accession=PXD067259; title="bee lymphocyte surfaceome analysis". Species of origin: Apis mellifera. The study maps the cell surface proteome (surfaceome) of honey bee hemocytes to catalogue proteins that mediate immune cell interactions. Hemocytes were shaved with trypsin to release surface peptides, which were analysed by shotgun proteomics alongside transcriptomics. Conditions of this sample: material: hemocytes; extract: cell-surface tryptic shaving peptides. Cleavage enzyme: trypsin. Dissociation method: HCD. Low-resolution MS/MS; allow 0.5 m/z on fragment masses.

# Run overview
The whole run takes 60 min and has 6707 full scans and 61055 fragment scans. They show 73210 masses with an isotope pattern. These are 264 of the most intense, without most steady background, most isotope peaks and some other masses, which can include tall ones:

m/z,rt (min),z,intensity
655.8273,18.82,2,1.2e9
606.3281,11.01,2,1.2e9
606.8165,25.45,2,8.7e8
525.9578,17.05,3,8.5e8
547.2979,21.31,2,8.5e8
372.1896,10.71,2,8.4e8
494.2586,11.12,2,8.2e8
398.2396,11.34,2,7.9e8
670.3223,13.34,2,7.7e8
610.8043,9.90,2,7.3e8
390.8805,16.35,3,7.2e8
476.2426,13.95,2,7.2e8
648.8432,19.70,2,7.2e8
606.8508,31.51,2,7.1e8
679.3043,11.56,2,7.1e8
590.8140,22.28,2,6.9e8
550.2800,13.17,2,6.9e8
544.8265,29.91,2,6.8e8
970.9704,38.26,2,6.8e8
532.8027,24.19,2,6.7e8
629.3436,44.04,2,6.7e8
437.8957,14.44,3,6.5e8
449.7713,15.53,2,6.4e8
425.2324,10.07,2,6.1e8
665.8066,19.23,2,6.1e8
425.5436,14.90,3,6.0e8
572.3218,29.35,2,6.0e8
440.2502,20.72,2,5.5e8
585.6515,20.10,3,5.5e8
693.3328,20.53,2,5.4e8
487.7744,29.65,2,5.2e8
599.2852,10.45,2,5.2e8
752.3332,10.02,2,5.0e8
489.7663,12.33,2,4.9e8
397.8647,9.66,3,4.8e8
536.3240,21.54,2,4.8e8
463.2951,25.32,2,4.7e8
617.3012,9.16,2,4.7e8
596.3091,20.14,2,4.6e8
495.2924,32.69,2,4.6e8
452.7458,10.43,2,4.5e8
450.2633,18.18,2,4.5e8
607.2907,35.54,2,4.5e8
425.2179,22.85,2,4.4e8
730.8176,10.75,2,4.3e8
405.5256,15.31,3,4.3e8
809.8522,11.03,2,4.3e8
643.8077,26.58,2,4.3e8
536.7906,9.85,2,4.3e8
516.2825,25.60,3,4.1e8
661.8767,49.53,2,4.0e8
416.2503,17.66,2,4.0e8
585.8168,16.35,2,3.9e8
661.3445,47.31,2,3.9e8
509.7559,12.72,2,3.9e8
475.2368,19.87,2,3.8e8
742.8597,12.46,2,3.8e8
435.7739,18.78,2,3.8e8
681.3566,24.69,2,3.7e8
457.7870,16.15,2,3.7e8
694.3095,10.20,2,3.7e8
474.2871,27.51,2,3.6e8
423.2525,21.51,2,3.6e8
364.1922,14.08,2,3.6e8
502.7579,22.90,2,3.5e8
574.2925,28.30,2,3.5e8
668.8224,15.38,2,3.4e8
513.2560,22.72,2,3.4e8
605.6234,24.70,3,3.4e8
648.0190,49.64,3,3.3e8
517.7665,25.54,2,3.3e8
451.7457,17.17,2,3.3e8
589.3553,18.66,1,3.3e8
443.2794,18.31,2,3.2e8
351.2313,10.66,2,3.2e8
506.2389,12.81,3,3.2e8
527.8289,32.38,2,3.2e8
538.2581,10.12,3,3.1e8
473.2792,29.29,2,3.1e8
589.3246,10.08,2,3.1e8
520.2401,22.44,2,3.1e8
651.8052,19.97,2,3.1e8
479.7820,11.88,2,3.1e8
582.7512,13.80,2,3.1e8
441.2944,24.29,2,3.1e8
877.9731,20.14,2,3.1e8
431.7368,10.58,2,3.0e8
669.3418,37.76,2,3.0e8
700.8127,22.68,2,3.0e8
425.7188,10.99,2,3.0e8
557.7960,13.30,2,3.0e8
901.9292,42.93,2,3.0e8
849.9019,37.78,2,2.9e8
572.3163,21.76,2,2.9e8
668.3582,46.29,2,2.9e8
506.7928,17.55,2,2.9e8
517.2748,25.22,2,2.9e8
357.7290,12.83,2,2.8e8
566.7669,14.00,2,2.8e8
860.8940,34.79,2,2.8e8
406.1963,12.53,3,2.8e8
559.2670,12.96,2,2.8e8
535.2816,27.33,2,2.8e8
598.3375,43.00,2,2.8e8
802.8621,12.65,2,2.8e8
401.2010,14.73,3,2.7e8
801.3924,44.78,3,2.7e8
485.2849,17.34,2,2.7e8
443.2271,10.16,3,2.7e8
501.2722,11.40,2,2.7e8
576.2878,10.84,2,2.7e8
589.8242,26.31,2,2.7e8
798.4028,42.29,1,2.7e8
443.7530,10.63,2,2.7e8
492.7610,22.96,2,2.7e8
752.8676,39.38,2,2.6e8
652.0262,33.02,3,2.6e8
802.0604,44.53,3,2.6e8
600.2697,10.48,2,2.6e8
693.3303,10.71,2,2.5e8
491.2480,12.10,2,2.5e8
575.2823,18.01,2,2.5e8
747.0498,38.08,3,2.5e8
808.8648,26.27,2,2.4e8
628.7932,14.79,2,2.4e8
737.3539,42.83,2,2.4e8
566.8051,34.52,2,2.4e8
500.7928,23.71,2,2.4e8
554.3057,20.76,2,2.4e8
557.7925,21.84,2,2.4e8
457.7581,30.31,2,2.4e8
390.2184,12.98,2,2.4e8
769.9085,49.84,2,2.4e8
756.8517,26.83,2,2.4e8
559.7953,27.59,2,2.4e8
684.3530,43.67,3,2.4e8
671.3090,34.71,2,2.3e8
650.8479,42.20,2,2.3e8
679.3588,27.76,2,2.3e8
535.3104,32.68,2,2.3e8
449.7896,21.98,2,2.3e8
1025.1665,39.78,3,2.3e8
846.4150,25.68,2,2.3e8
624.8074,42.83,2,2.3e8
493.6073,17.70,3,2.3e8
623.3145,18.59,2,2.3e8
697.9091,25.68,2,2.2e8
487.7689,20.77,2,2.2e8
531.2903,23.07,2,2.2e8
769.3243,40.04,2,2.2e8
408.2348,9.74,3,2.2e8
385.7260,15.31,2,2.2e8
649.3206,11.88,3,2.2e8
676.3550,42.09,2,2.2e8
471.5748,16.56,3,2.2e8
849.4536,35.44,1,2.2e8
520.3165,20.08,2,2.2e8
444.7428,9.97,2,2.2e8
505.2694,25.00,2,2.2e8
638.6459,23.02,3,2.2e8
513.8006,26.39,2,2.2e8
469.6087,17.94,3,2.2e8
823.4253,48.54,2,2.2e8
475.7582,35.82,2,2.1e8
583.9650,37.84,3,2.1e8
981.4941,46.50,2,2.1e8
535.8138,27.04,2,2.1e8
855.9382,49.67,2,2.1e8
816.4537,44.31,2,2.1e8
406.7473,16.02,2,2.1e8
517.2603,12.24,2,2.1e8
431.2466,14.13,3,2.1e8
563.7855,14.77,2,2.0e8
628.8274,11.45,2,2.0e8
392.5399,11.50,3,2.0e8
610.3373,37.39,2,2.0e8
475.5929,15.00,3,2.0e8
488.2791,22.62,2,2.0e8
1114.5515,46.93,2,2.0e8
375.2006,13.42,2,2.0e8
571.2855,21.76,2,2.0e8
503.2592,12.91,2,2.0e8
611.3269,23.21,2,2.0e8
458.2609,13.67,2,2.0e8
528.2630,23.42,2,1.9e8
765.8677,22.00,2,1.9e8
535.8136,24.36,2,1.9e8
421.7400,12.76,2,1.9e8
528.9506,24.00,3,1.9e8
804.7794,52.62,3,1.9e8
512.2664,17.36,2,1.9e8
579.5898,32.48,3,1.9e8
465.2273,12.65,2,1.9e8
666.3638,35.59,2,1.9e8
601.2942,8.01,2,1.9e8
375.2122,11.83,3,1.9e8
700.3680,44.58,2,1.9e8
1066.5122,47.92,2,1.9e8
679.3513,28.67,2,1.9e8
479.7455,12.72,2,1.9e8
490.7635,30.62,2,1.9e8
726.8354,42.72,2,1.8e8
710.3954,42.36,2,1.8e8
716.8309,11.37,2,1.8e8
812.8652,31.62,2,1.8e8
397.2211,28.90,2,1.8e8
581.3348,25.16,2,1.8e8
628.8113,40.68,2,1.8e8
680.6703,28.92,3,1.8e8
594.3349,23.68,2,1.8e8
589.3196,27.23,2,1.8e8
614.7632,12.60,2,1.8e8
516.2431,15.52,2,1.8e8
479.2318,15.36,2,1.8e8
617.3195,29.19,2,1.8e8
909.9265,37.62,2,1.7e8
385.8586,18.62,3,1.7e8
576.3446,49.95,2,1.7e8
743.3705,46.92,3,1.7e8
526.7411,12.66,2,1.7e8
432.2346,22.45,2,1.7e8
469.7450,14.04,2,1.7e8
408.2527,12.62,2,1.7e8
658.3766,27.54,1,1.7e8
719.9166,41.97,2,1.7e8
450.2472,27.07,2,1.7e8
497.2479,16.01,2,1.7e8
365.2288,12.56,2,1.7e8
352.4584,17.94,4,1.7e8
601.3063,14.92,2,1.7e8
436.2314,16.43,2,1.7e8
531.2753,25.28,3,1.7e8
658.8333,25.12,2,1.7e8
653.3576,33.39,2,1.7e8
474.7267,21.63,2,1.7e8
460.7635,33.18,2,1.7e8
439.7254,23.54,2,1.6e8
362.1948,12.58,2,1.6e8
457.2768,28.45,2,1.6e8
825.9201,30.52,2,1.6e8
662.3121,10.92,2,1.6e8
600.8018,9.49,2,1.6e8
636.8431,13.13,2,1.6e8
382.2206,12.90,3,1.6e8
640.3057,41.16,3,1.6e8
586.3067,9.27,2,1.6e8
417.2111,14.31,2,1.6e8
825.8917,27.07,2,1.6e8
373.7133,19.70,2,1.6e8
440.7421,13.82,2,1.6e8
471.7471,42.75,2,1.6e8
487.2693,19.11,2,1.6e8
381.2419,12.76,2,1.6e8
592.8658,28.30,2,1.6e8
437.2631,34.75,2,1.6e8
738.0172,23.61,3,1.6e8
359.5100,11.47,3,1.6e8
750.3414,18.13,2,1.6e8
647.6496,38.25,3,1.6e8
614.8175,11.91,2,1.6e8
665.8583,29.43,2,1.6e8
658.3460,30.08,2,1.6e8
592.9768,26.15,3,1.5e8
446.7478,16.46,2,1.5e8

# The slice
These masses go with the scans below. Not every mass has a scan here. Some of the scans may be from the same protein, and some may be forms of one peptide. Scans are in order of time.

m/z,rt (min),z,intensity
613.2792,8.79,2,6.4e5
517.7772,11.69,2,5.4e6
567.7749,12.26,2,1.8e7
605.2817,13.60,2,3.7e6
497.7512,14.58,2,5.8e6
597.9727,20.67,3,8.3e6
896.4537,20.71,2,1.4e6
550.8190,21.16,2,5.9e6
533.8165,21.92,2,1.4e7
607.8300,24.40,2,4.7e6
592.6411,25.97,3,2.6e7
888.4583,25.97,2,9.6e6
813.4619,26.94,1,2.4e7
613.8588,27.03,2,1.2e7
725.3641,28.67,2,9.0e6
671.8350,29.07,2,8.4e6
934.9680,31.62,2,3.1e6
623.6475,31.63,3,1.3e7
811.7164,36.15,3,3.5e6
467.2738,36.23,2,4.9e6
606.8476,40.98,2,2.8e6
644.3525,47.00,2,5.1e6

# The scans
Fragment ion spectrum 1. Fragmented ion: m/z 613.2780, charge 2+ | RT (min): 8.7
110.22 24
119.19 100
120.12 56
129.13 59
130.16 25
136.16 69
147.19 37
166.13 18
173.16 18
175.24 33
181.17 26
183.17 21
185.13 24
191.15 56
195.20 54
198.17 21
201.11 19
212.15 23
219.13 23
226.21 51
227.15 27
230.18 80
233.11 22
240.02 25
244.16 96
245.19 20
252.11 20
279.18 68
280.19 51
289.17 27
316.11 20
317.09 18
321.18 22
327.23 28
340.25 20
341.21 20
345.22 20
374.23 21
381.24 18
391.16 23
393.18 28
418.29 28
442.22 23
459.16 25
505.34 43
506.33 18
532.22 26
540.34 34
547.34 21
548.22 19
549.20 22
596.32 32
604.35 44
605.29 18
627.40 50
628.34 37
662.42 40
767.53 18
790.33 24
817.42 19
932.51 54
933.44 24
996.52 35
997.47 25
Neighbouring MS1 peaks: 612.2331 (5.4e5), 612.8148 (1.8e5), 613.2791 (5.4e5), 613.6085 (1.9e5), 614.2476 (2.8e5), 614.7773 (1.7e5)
Sequence: TQDNYVNM[+15.9949]PK (99%)
Assignments:
ion	m/z
y1	147.19
y2	244.16
y3	391.16
y4	505.34
y6	767.53
y8	996.52
b2	230.18
b3	345.22
b4	459.16
y1-H2O	129.13
y2-H2O	226.21
y3-NH3	374.23
b2-H2O	212.15
b3-H2O	327.23
b4-NH3	442.22
b7-H2O	817.42
Y immonium	136.16
y4+i	506.33
y8+i	997.47

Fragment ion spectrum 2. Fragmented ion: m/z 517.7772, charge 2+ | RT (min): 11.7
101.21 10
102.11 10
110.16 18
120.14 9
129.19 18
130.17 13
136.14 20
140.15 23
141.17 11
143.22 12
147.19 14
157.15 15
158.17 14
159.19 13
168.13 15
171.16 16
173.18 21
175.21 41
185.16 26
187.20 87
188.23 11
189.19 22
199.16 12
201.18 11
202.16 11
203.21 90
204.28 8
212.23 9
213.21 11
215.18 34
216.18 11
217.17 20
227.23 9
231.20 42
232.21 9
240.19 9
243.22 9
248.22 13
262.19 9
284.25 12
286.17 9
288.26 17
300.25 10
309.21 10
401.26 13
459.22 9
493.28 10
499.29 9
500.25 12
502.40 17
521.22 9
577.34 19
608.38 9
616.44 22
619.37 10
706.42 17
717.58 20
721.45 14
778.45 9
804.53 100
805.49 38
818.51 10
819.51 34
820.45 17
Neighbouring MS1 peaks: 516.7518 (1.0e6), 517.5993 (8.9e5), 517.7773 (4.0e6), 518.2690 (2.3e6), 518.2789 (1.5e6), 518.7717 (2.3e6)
Sequence: TESTNTILR (99%)
Assignments:
ion	m/z
y1	175.21
y2	288.26
y4	502.40
y5	616.44
y6	717.58
y7	804.53
b2	231.20
y1-H2O	157.15
b2-H2O	213.21
a2	203.21
y3 or b4-H2O	401.26
y7+i	805.49

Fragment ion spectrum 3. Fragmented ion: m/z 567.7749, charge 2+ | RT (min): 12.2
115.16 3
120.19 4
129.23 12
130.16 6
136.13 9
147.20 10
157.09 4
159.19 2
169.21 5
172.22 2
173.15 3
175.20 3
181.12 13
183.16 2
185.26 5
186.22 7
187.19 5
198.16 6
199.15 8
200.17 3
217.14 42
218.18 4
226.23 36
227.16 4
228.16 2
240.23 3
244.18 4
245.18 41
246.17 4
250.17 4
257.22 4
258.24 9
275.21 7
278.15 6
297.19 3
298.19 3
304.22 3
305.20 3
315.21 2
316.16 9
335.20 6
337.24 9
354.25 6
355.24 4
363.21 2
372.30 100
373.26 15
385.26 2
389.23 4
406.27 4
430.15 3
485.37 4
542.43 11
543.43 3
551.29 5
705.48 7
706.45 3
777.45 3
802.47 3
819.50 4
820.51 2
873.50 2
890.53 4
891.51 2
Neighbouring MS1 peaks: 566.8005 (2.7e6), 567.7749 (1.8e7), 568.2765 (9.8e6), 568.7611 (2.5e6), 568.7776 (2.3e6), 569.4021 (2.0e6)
Sequence: DEANYGIPQK (99%)
Assignments:
ion	m/z
y1	147.20
y2	275.21
y3	372.30
y4	485.37
y5	542.43
y6	705.48
y7	819.50
y8	890.53
b2	245.18
b3	316.16
b4	430.15
y1-H2O	129.23
y2-H2O	257.22
y2-NH3	258.24
y3-H2O	354.25
y7-NH3	802.47
y8-NH3	873.50
a2	217.14
Y immonium	136.13
y3+i	373.26
y5+i	543.43
y6+i	706.45
y7+i	820.51
y8+i	891.51

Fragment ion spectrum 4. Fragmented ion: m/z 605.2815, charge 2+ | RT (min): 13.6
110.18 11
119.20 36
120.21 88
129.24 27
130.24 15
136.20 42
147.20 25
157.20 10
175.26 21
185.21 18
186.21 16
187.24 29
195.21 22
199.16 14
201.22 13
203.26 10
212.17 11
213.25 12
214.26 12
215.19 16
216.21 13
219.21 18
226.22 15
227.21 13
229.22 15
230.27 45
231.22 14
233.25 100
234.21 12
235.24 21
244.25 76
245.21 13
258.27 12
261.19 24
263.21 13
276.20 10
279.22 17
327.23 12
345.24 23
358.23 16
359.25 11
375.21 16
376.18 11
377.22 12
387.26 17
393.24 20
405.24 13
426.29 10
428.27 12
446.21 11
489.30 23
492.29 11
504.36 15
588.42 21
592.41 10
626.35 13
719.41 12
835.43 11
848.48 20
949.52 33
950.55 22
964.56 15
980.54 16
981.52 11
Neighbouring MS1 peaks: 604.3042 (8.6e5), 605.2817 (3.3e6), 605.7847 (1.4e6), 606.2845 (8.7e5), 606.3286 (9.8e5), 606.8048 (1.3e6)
Against scan 1, the neutral mass is about 15.99 Da lighter. Shared peaks include that scan's b2, b3, y1 and y2. Moved by the same mass: scan 1's y3 to 375.21, y4 to 489.30, y8 to 980.54.
Sequence: TQDNYVNMPK (99%)
Assignments:
ion	m/z
y1	147.20
y2	244.25
y3	375.21
y4	489.30
y5	588.42
y8	980.54
b2	230.27
b3	345.24
b7	835.43
y2-H2O	226.22
y3-NH3	358.23
y7-NH3	848.48
b2-H2O	212.17
b2-NH3	213.25
b3-H2O	327.23
b8-NH3	949.52
Y immonium	136.20
b8-NH3+i	950.55
y8+i	981.52

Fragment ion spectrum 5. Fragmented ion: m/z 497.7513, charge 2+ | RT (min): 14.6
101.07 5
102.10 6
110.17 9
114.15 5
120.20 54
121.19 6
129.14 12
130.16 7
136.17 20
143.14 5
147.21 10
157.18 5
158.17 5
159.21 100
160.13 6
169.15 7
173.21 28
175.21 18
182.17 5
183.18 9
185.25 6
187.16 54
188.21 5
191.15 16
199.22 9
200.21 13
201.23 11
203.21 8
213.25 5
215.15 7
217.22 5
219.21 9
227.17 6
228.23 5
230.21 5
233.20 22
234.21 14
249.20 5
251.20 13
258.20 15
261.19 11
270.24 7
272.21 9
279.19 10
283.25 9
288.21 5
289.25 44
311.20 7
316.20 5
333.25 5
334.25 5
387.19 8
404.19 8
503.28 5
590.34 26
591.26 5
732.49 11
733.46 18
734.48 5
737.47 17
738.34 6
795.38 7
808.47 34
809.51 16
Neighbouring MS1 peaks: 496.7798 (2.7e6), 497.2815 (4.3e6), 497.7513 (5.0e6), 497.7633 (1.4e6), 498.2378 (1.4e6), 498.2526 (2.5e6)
Sequence: SVAFSVDNR (99%)
Assignments:
ion	m/z
y1	175.21
y2	289.25
y3	404.19
y4	503.28
y5	590.34
y6	737.47
y7	808.47
b2	187.16
b3	258.20
y1-H2O	157.18
y2-NH3	272.21
b2-H2O	169.15
a2	159.21
a3	230.21
F immonium	120.20
y6+i	738.34
y7+i	809.51

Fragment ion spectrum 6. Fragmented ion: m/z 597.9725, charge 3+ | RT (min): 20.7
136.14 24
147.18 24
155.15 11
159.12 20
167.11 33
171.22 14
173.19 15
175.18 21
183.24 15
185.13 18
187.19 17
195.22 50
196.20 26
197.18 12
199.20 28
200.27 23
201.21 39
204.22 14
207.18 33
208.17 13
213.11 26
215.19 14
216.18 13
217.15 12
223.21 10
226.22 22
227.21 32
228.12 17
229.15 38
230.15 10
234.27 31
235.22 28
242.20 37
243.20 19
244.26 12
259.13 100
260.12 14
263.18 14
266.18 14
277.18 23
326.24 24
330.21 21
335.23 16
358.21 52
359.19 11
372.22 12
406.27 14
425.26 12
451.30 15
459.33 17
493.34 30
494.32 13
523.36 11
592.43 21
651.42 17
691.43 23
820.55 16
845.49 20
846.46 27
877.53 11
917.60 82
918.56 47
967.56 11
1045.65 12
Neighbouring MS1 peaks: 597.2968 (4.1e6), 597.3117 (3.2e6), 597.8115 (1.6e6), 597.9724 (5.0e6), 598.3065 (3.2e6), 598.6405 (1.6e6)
Sequence: EM[+15.9949]VEELKPEVVSATSK (99%)
Assignments:
ion	m/z
y1	147.18
y2	234.27
y3	335.23
y4	406.27
y5	493.34
y6	592.43
y7	691.43
y8	820.55
y9	917.60
y9^2	459.33
y10	1045.65
y10^2	523.36
b2	277.18
b2-H2O	259.13
b3-H2O	358.21
b3-H2O+i	359.19
y5+i	494.32
y9+i	918.56

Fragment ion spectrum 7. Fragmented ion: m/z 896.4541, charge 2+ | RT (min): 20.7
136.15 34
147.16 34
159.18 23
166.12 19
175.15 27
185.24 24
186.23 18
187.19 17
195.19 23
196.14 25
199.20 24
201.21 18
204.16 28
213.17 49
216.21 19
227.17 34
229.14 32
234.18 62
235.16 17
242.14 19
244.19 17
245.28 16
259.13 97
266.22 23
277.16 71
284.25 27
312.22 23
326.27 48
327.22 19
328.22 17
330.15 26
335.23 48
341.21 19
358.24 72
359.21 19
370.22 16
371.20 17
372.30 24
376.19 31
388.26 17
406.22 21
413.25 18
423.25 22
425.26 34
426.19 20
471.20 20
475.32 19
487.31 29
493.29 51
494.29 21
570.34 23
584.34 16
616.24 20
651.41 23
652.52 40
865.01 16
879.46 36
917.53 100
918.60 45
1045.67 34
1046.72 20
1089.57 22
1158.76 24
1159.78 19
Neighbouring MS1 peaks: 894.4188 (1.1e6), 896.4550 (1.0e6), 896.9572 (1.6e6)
The same neutral mass as scan 6, at another charge and at about the same time. Shared peaks include that scan's b2, y1, y2, y3, y4, y5, y9 and y10.
Sequence: EM[+15.9949]VEELKPEVVSATSK (99%)
Assignments:
ion	m/z
y1	147.16
y2	234.18
y3	335.23
y4	406.22
y5	493.29
y9	917.53
y10	1045.67
y11	1158.76
b2	277.16
b3	376.19
y2-H2O	216.21
y4-H2O	388.26
y5-H2O	475.32
b2-H2O	259.13
b3-H2O	358.24
b4-H2O	487.31
b5-H2O	616.24
b3-H2O+i	359.21
y5+i	494.29
y9+i	918.60
y10+i	1046.72
y11+i	1159.78

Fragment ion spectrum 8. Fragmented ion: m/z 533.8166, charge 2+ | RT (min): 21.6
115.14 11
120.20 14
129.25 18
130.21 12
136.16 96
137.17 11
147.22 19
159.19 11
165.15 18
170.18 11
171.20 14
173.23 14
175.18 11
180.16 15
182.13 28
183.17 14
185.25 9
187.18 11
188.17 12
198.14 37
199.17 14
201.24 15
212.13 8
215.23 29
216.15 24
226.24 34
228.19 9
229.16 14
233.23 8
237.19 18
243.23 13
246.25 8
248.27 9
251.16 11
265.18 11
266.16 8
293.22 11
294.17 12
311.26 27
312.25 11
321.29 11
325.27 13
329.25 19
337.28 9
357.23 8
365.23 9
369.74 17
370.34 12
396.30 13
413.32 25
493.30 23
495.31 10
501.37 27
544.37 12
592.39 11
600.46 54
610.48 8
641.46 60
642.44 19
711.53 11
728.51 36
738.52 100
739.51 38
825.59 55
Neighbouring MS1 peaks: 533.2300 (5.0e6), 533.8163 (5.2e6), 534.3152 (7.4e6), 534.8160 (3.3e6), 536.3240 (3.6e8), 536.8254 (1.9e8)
Sequence: QSLPPGLQVK (99%)
Assignments:
ion	m/z
y1	147.22
y2	246.25
y5	544.37
y6	641.46
y6^2	321.29
y7	738.52
y7^2	369.74
b2	216.15
b3	329.25
y2-H2O	228.19
y2-NH3	229.16
y3-NH3	357.23
b2-H2O	198.14
b3-H2O	311.26
a2	188.17
y6+i	642.44
y7+i	739.51

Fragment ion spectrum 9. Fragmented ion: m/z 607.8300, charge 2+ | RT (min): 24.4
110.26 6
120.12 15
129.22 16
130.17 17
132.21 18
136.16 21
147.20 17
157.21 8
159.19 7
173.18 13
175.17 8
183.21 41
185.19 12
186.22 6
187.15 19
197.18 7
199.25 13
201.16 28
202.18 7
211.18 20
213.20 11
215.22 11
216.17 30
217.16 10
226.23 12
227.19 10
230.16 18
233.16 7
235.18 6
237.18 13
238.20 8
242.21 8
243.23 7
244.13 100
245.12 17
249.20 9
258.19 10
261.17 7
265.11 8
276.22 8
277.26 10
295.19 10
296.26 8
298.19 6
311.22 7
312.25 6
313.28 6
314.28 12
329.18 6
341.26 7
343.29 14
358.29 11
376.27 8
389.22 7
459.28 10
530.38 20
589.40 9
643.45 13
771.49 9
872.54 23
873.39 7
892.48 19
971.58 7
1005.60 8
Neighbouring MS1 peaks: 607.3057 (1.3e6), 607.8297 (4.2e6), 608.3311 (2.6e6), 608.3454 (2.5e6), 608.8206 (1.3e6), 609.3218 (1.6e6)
Sequence: GWVTQIATNPK (99%)
Assignments:
ion	m/z
y1	147.20
y3	358.29
y4	459.28
y5	530.38
y6	643.45
y7	771.49
y8	872.54
b3	343.29
y1-H2O	129.22
y1-NH3	130.17
y3-NH3	341.26
y6-H2O^2	313.28
a2	216.17
y2-H2O or b2-H2O	226.23
b2 or y2	244.13
W immonium	159.19
y8+i	873.39

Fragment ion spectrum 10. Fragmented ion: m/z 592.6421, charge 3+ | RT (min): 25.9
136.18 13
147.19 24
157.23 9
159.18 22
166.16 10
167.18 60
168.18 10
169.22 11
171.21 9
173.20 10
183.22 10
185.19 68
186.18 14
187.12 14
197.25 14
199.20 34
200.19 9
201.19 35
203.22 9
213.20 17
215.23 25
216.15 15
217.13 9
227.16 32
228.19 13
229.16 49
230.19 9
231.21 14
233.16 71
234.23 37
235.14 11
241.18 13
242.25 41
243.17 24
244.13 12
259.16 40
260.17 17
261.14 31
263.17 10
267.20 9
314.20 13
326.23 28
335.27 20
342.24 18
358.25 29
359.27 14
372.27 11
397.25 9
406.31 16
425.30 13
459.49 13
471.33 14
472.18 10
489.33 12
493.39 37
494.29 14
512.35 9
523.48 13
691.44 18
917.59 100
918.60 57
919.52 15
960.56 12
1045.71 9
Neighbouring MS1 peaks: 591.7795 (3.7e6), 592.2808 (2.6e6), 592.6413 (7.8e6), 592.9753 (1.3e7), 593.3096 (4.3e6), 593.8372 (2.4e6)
Against scan 7, the neutral mass is about 15.99 Da lighter. Recurring here: scan 7's y1, y2, y3, y4, y5, y9 and y10. Shifted by that mass: that scan's b2 to 261.14.
Sequence: EMVEELKPEVVSATSK (99%)
Assignments:
ion	m/z
y1	147.19
y2	234.23
y3	335.27
y4	406.31
y5	493.39
y7	691.44
y9	917.59
y9^2	459.49
y10	1045.71
y10^2	523.48
b2	261.14
b4	489.33
b3-H2O	342.24
a2	233.16
y5+i	494.29
y9+i	918.60

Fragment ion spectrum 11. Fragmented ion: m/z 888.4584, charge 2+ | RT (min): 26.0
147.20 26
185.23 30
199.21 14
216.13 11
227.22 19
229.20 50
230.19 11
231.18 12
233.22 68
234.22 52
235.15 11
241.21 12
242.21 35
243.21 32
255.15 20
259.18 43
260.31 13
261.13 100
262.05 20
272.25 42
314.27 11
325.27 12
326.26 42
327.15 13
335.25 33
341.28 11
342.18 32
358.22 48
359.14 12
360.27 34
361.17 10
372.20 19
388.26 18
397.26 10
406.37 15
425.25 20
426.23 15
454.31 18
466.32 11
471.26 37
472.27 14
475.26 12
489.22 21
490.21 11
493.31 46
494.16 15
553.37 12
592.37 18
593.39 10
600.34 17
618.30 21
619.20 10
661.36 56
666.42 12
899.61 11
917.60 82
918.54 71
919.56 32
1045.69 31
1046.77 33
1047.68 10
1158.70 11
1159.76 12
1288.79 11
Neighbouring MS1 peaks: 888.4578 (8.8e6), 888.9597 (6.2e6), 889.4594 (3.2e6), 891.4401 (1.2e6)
Same neutral mass as scan 10, in a different charge state and at about the same time. Recurring here: that scan's b4, y1, y2, y3, y4, y5, y9 and y10.
Sequence: EMVEELKPEVVSATSK (99%)
Assignments:
ion	m/z
y1	147.20
y2	234.22
y3	335.25
y4	406.37
y5	493.31
y6	592.37
y9	917.60
y10	1045.69
y11	1158.70
b2	261.13
b3	360.27
b4	489.22
b5	618.30
y2-H2O	216.13
y4-H2O	388.26
y5-H2O	475.26
b3-H2O	342.18
b4-H2O	471.26
b5-H2O	600.34
a2	233.22
b3+i	361.17
b4-H2O+i	472.27
y5+i	494.16
b5+i	619.20

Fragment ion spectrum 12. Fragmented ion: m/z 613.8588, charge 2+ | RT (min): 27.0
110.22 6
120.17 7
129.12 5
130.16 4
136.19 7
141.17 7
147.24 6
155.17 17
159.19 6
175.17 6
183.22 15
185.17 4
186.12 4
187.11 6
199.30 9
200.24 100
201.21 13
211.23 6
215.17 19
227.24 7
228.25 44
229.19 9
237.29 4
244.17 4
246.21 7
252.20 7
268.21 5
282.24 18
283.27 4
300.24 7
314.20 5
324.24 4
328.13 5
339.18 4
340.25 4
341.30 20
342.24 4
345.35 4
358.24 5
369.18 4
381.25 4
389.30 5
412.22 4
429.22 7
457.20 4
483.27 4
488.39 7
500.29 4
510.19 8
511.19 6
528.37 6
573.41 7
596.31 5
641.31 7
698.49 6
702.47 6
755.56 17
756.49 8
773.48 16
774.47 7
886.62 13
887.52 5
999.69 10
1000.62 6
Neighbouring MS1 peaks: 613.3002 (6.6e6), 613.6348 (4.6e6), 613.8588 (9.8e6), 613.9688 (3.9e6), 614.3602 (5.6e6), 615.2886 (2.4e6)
Sequence: NILLAENNVVK (99%)
Assignments:
ion	m/z
y1	147.24
y2	246.21
y3	345.35
y5	573.41
y6	702.47
y7	773.48
y8	886.62
y9	999.69
b2	228.25
b3	341.30
y7-H2O	755.56
b2-NH3	211.23
b3-NH3	324.24
a2	200.24
y7+i	774.47
y8+i	887.52
y9+i	1000.62

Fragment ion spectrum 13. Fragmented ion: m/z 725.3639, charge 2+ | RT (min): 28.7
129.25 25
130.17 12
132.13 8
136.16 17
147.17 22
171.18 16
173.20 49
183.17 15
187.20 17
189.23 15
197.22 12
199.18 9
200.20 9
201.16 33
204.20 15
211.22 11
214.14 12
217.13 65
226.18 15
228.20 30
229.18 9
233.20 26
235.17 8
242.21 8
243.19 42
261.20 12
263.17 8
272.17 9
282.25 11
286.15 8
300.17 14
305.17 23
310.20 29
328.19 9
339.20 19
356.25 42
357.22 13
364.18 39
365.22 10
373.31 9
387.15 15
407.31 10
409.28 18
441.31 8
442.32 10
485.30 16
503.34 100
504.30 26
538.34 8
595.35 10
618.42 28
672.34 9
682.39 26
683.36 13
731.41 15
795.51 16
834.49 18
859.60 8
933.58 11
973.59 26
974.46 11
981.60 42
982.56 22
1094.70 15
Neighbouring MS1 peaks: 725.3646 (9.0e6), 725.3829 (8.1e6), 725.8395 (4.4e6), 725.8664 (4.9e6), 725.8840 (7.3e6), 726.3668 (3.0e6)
Sequence: TDFINQIDPTTGK (99%)
Assignments:
ion	m/z
y1	147.17
y2	204.20
y3	305.17
y5	503.34
y6	618.42
y7	731.41
y8	859.60
y9	973.59
b2	217.13
b3	364.18
y1-H2O	129.25
y2-NH3	187.20
y5-H2O	485.30
b2-H2O	199.18
b3+i	365.22
y5+i	504.30
y9+i	974.46

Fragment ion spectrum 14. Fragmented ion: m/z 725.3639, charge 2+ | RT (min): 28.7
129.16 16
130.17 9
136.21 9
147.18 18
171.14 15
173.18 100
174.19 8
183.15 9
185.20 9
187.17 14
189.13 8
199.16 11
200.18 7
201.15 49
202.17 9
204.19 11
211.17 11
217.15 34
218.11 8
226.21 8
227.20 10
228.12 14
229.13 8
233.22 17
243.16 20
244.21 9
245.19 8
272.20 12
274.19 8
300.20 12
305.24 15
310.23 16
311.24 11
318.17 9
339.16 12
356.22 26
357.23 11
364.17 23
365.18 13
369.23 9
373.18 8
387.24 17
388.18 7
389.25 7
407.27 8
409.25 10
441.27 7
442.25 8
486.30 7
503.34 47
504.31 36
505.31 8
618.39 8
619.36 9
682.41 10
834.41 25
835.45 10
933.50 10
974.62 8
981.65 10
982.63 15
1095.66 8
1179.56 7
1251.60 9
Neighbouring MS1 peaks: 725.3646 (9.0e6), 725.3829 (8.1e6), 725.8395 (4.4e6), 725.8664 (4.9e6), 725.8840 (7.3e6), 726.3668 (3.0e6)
Same precursor as scan 13 and at about the same time. Shared peaks include that scan's b2, b3, y1, y2, y3, y5 and y6.
Sequence: TDFINQIDPTTGK (99%)
Assignments:
ion	m/z
y1	147.18
y2	204.19
y3	305.24
y5	503.34
y6	618.39
b2	217.15
b3	364.17
y1-H2O	129.16
y2-NH3	187.17
y4-NH3	389.25
y5-NH3	486.30
b2-H2O	199.16
a2	189.13

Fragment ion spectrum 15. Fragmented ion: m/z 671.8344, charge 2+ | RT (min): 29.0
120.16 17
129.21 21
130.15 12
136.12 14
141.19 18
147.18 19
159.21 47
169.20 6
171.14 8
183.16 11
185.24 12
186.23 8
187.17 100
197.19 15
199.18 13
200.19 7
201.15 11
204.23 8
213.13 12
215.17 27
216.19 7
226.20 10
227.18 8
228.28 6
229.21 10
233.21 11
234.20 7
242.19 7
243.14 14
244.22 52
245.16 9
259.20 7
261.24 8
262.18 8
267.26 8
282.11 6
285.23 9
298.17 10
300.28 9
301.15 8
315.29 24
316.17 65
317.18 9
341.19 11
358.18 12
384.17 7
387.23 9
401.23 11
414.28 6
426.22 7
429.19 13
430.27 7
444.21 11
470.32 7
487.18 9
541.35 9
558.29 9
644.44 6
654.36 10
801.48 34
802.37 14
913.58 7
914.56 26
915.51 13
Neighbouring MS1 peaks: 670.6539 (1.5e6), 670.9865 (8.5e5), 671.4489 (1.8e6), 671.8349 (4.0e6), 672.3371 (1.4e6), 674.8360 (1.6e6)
Sequence: GEEIIGNWEAPK (98%)
Assignments:
ion	m/z
y1	147.18
y2	244.22
y3	315.29
y4	444.21
y7	801.48
y8	914.56
b2	187.17
b3	316.17
b4	429.19
y1-H2O	129.21
y2-H2O	226.20
y4-H2O	426.22
b2-H2O	169.20
b3-H2O	298.17
a4 or y7^2	401.23
y7+i	802.37
y8+i	915.51

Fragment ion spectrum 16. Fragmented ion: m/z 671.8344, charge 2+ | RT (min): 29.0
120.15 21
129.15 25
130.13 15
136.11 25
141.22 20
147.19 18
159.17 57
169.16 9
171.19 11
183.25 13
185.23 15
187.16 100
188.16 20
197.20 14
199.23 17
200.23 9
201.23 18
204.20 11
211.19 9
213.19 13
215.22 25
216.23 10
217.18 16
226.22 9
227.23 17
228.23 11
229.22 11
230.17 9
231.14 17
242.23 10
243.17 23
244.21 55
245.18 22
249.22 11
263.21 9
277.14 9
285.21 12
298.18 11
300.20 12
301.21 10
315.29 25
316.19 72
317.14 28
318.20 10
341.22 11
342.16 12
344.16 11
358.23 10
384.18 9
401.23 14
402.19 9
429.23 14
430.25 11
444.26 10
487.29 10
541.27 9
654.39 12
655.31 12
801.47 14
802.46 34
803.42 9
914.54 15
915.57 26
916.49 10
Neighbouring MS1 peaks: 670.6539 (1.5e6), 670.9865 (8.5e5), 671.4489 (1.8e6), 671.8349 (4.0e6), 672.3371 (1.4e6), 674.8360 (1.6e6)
Same precursor as scan 15 and at about the same time. The peaks in common include that scan's b3, b4, y1, y2, y3, y4, y7 and y8.
Sequence: GEEIIGNWEAPK (99%)
Assignments:
ion	m/z
y1	147.19
y2	244.21
y3	315.29
y4	444.26
y7	801.47
y8	914.54
b2	187.16
b3	316.19
b4	429.23
y1-H2O	129.15
y2-H2O	226.22
y2-NH3	227.23
b2-H2O	169.16
b3-H2O	298.18
a4 or y7^2	401.23

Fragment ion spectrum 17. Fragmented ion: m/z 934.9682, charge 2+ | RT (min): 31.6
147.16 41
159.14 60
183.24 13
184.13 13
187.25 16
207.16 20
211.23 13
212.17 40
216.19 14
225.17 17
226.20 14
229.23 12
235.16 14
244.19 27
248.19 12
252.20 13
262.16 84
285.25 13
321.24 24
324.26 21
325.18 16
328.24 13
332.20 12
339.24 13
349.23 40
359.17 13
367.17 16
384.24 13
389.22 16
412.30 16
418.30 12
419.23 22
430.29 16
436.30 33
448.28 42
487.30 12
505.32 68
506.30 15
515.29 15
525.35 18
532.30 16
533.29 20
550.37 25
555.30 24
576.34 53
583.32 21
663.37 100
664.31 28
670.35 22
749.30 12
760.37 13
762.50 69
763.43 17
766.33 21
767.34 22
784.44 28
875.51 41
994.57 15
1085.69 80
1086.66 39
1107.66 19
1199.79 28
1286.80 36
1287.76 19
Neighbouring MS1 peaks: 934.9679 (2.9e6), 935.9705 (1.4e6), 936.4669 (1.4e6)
Sequence: FSPNHSNPIIVSAGWDK (99%)
Assignments:
ion	m/z
y1	147.16
y2	262.16
y3	448.28
y4	505.32
y5	576.34
y6	663.37
y7	762.50
y8	875.51
y10	1085.69
y11	1199.79
y12	1286.80
b2	235.16
b3	332.20
b5	583.32
b6	670.35
b7	784.44
b9	994.57
b10	1107.66
y2-H2O	244.19
y3-H2O	430.29
y4-H2O	487.30
b7-H2O	766.33
b7-NH3	767.34
a2	207.16
a4	418.30
a5	555.30
W immonium	159.14
y4+i	506.30
y6+i	664.31
y7+i	763.43
y10+i	1086.66
y12+i	1287.76

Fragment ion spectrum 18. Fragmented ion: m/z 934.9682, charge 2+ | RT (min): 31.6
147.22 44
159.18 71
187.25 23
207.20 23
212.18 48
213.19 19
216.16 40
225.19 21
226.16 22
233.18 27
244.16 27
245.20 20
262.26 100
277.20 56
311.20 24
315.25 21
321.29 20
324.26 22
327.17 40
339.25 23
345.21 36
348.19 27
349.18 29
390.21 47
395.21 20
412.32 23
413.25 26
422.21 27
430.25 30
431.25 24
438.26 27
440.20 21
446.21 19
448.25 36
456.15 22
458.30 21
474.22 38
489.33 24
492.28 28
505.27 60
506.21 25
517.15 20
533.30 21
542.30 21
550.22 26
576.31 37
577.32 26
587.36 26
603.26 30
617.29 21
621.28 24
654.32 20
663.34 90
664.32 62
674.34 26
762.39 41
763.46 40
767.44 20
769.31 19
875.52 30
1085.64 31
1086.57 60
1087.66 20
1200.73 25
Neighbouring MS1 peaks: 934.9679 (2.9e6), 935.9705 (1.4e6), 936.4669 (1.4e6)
The same precursor as scan 17 and at about the same time. Shared peaks include scan 17's y2, y3, y4, y5, y6, y7, y8 and y10.
Sequence: FSPNHSNPIIVSAGWDK (99%)
Assignments:
ion	m/z
y1	147.22
y2	262.26
y3	448.25
y4	505.27
y5	576.31
y6	663.34
y7	762.39
y8	875.52
y8^2	438.26
y10	1085.64
b4	446.21
y2-H2O	244.16
y3-H2O	430.25
b7-NH3	767.44
a2	207.20
W immonium	159.18
y4+i	506.21

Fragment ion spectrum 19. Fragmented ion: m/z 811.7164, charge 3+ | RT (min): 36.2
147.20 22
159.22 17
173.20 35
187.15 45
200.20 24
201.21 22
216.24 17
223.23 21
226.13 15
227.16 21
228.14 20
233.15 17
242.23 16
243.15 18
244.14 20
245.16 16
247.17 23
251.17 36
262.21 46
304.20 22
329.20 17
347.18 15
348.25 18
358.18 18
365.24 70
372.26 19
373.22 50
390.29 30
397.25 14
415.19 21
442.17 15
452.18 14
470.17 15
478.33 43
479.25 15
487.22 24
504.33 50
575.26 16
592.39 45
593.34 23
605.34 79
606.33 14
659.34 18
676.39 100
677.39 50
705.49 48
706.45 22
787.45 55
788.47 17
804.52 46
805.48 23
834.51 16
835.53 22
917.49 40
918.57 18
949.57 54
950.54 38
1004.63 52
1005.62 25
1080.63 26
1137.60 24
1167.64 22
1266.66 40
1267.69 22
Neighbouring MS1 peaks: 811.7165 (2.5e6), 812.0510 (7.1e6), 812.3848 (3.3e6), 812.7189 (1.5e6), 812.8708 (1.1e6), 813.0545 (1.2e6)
Sequence: INHLNIEDMGEYSLQATNQDK (99%)
Assignments:
ion	m/z
y1	147.20
y2	262.21
y3	390.29
y4	504.33
y5	605.34
y6	676.39
y7	804.52
y8	917.49
y9	1004.63
y10	1167.64
b3	365.24
b4	478.33
b5	592.39
b6	705.49
b7	834.51
b8	949.57
b9	1080.63
b10	1137.60
b11	1266.66
y3-H2O	372.26
y3-NH3	373.22
y6-NH3	659.34
y7-NH3	787.45
b3-H2O	347.18
b3-NH3	348.25
a2	200.20
b4+i	479.25
b5+i	593.34
y5+i	606.33
b6+i	706.45
y7-NH3+i	788.47
y7+i	805.48
y8+i	918.57
b8+i	950.54
y9+i	1005.62
b11+i	1267.69

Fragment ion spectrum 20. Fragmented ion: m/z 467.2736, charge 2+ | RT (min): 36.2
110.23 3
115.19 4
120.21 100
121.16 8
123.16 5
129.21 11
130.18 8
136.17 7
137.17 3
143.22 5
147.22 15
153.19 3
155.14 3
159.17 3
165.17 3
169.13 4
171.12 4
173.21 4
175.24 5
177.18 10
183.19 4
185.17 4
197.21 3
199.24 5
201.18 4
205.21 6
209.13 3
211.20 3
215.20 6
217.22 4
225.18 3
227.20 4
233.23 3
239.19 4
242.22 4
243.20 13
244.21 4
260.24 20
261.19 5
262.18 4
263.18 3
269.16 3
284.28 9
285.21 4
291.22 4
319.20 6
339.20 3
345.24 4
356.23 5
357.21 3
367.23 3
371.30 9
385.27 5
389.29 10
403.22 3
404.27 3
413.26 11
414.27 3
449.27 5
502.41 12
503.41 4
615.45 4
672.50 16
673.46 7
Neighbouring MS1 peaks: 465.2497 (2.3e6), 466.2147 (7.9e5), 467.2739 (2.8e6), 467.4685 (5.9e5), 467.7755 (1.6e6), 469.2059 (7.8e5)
Sequence: GGFGIIELK (99%)
Assignments:
ion	m/z
y1	147.22
y2	260.24
y3	389.29
y4	502.41
y5	615.45
y6	672.50
b2	115.19
b4	319.20
y1-H2O	129.21
y2-H2O	242.22
y2-NH3	243.20
y3-H2O	371.30
F immonium	120.21
y4+i	503.41
y6+i	673.46

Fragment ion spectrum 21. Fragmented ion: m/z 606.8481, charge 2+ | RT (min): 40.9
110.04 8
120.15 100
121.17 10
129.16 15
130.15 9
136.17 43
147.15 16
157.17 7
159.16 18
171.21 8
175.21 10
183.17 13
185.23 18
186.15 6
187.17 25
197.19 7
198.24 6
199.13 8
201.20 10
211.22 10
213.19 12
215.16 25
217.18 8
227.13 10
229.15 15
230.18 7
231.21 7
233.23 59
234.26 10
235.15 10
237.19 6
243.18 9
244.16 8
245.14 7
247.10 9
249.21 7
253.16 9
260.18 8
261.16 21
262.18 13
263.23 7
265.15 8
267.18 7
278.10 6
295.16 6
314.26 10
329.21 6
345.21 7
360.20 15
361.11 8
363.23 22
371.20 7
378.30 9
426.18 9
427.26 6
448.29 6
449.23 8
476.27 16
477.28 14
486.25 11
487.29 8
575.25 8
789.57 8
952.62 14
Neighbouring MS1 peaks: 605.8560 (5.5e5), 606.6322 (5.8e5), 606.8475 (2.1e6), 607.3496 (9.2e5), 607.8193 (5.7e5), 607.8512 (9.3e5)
Sequence: FLYTLVITDK (99%)
Assignments:
ion	m/z
y1	147.15
y2	262.18
y3	363.23
y4	476.27
y5	575.25
y7	789.57
y8	952.62
b2	261.16
y1-H2O	129.16
y3-H2O	345.21
b2-H2O	243.18
a2	233.23
Y immonium	136.17

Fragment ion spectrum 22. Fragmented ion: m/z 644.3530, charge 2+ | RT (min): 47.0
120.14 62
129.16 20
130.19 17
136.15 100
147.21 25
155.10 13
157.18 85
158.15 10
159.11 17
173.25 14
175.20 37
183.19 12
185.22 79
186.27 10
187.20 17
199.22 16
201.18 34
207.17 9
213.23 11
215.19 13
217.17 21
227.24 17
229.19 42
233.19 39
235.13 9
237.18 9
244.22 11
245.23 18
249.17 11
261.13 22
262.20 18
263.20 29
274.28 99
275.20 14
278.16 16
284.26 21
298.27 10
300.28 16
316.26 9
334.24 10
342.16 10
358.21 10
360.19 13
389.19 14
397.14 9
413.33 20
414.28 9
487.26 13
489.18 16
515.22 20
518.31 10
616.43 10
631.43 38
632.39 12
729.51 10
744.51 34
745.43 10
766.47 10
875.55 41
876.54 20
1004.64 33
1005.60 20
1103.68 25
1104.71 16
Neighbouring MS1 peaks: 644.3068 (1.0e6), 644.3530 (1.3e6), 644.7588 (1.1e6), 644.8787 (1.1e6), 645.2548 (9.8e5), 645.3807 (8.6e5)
Sequence: AIVEMIIEDVR (99%)
Assignments:
ion	m/z
y1	175.20
y2	274.28
y3	389.19
y4	518.31
y5	631.43
y5^2	316.26
y6	744.51
y7	875.55
y8	1004.64
y9	1103.68
b2	185.22
b3	284.26
b4	413.33
a2	157.18
y5+i	632.39
y6+i	745.43
y7+i	876.54
y8+i	1005.60
y9+i	1104.71

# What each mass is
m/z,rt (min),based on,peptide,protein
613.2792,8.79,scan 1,TQDNYVNM[+15.9949]PK,receptor protein-tyrosine kinase (A0A7M7MLE0)
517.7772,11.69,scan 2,TESTNTILR,receptor protein-tyrosine kinase (A0A7M7MLE0)
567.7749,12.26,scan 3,DEANYGIPQK,Small ribosomal subunit protein RACK1 (A0A7M7R3D0)
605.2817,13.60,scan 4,TQDNYVNMPK,receptor protein-tyrosine kinase (A0A7M7MLE0)
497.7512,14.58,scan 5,SVAFSVDNR,Small ribosomal subunit protein RACK1 (A0A7M7R3D0)
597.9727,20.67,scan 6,EM[+15.9949]VEELKPEVVSATSK,Small ribosomal subunit protein RACK1 (A0A7M7R3D0)
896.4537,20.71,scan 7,EM[+15.9949]VEELKPEVVSATSK,Small ribosomal subunit protein RACK1 (A0A7M7R3D0)
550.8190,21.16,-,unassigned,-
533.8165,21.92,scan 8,QSLPPGLQVK,Large ribosomal subunit protein eL38 (A0A7M7MNM3)
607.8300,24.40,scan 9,GWVTQIATNPK,Small ribosomal subunit protein RACK1 (A0A7M7R3D0)
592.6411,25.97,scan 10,EMVEELKPEVVSATSK,Small ribosomal subunit protein RACK1 (A0A7M7R3D0)
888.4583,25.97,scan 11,EMVEELKPEVVSATSK,Small ribosomal subunit protein RACK1 (A0A7M7R3D0)
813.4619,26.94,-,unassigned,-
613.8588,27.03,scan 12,NILLAENNVVK,receptor protein-tyrosine kinase (A0A7M7MLE0)
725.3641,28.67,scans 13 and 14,TDFINQIDPTTGK,receptor protein-tyrosine kinase (A0A7M7MLE0)
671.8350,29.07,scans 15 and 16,GEEIIGNWEAPK,receptor protein-tyrosine kinase (A0A7M7MLE0)
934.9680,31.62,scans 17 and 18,FSPNHSNPIIVSAGWDK,Small ribosomal subunit protein RACK1 (A0A7M7R3D0)
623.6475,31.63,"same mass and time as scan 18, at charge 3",FSPNHSNPIIVSAGWDK,Small ribosomal subunit protein RACK1 (A0A7M7R3D0)
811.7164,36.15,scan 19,INHLNIEDMGEYSLQATNQDK,receptor protein-tyrosine kinase (A0A7M7MLE0)
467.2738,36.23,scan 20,GGFGIIELK,receptor protein-tyrosine kinase (A0A7M7MLE0)
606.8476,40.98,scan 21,FLYTLVITDK,Large ribosomal subunit protein eL38 (A0A7M7MNM3)
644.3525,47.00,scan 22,AIVEMIIEDVR,receptor protein-tyrosine kinase (A0A7M7MLE0)

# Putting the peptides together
- Scans 1, 2, 4, 12, 13, 14, 15, 16, 19, 20 and 22: 8 peptides of receptor protein-tyrosine kinase (LOC413303, A0A7M7MLE0). These scans cover residues 279-289, 363-374, 382-411, 526-534, 901-913, 1033-1043 and 1361-1370 of its 1401 residues.
- Scans 3, 5, 6, 7, 9, 10, 11, 17 and 18: 5 peptides of Small ribosomal subunit protein RACK1 (409450, A0A7M7R3D0). These scans cover residues 16-26, 48-57, 110-118, 156-172 and 265-280 of its 317 residues.
- Scans 8 and 21: 2 peptides of Large ribosomal subunit protein eL38 (LOC725383, A0A7M7MNM3). These scans cover residues 41-50 and 58-67 of its 75 residues.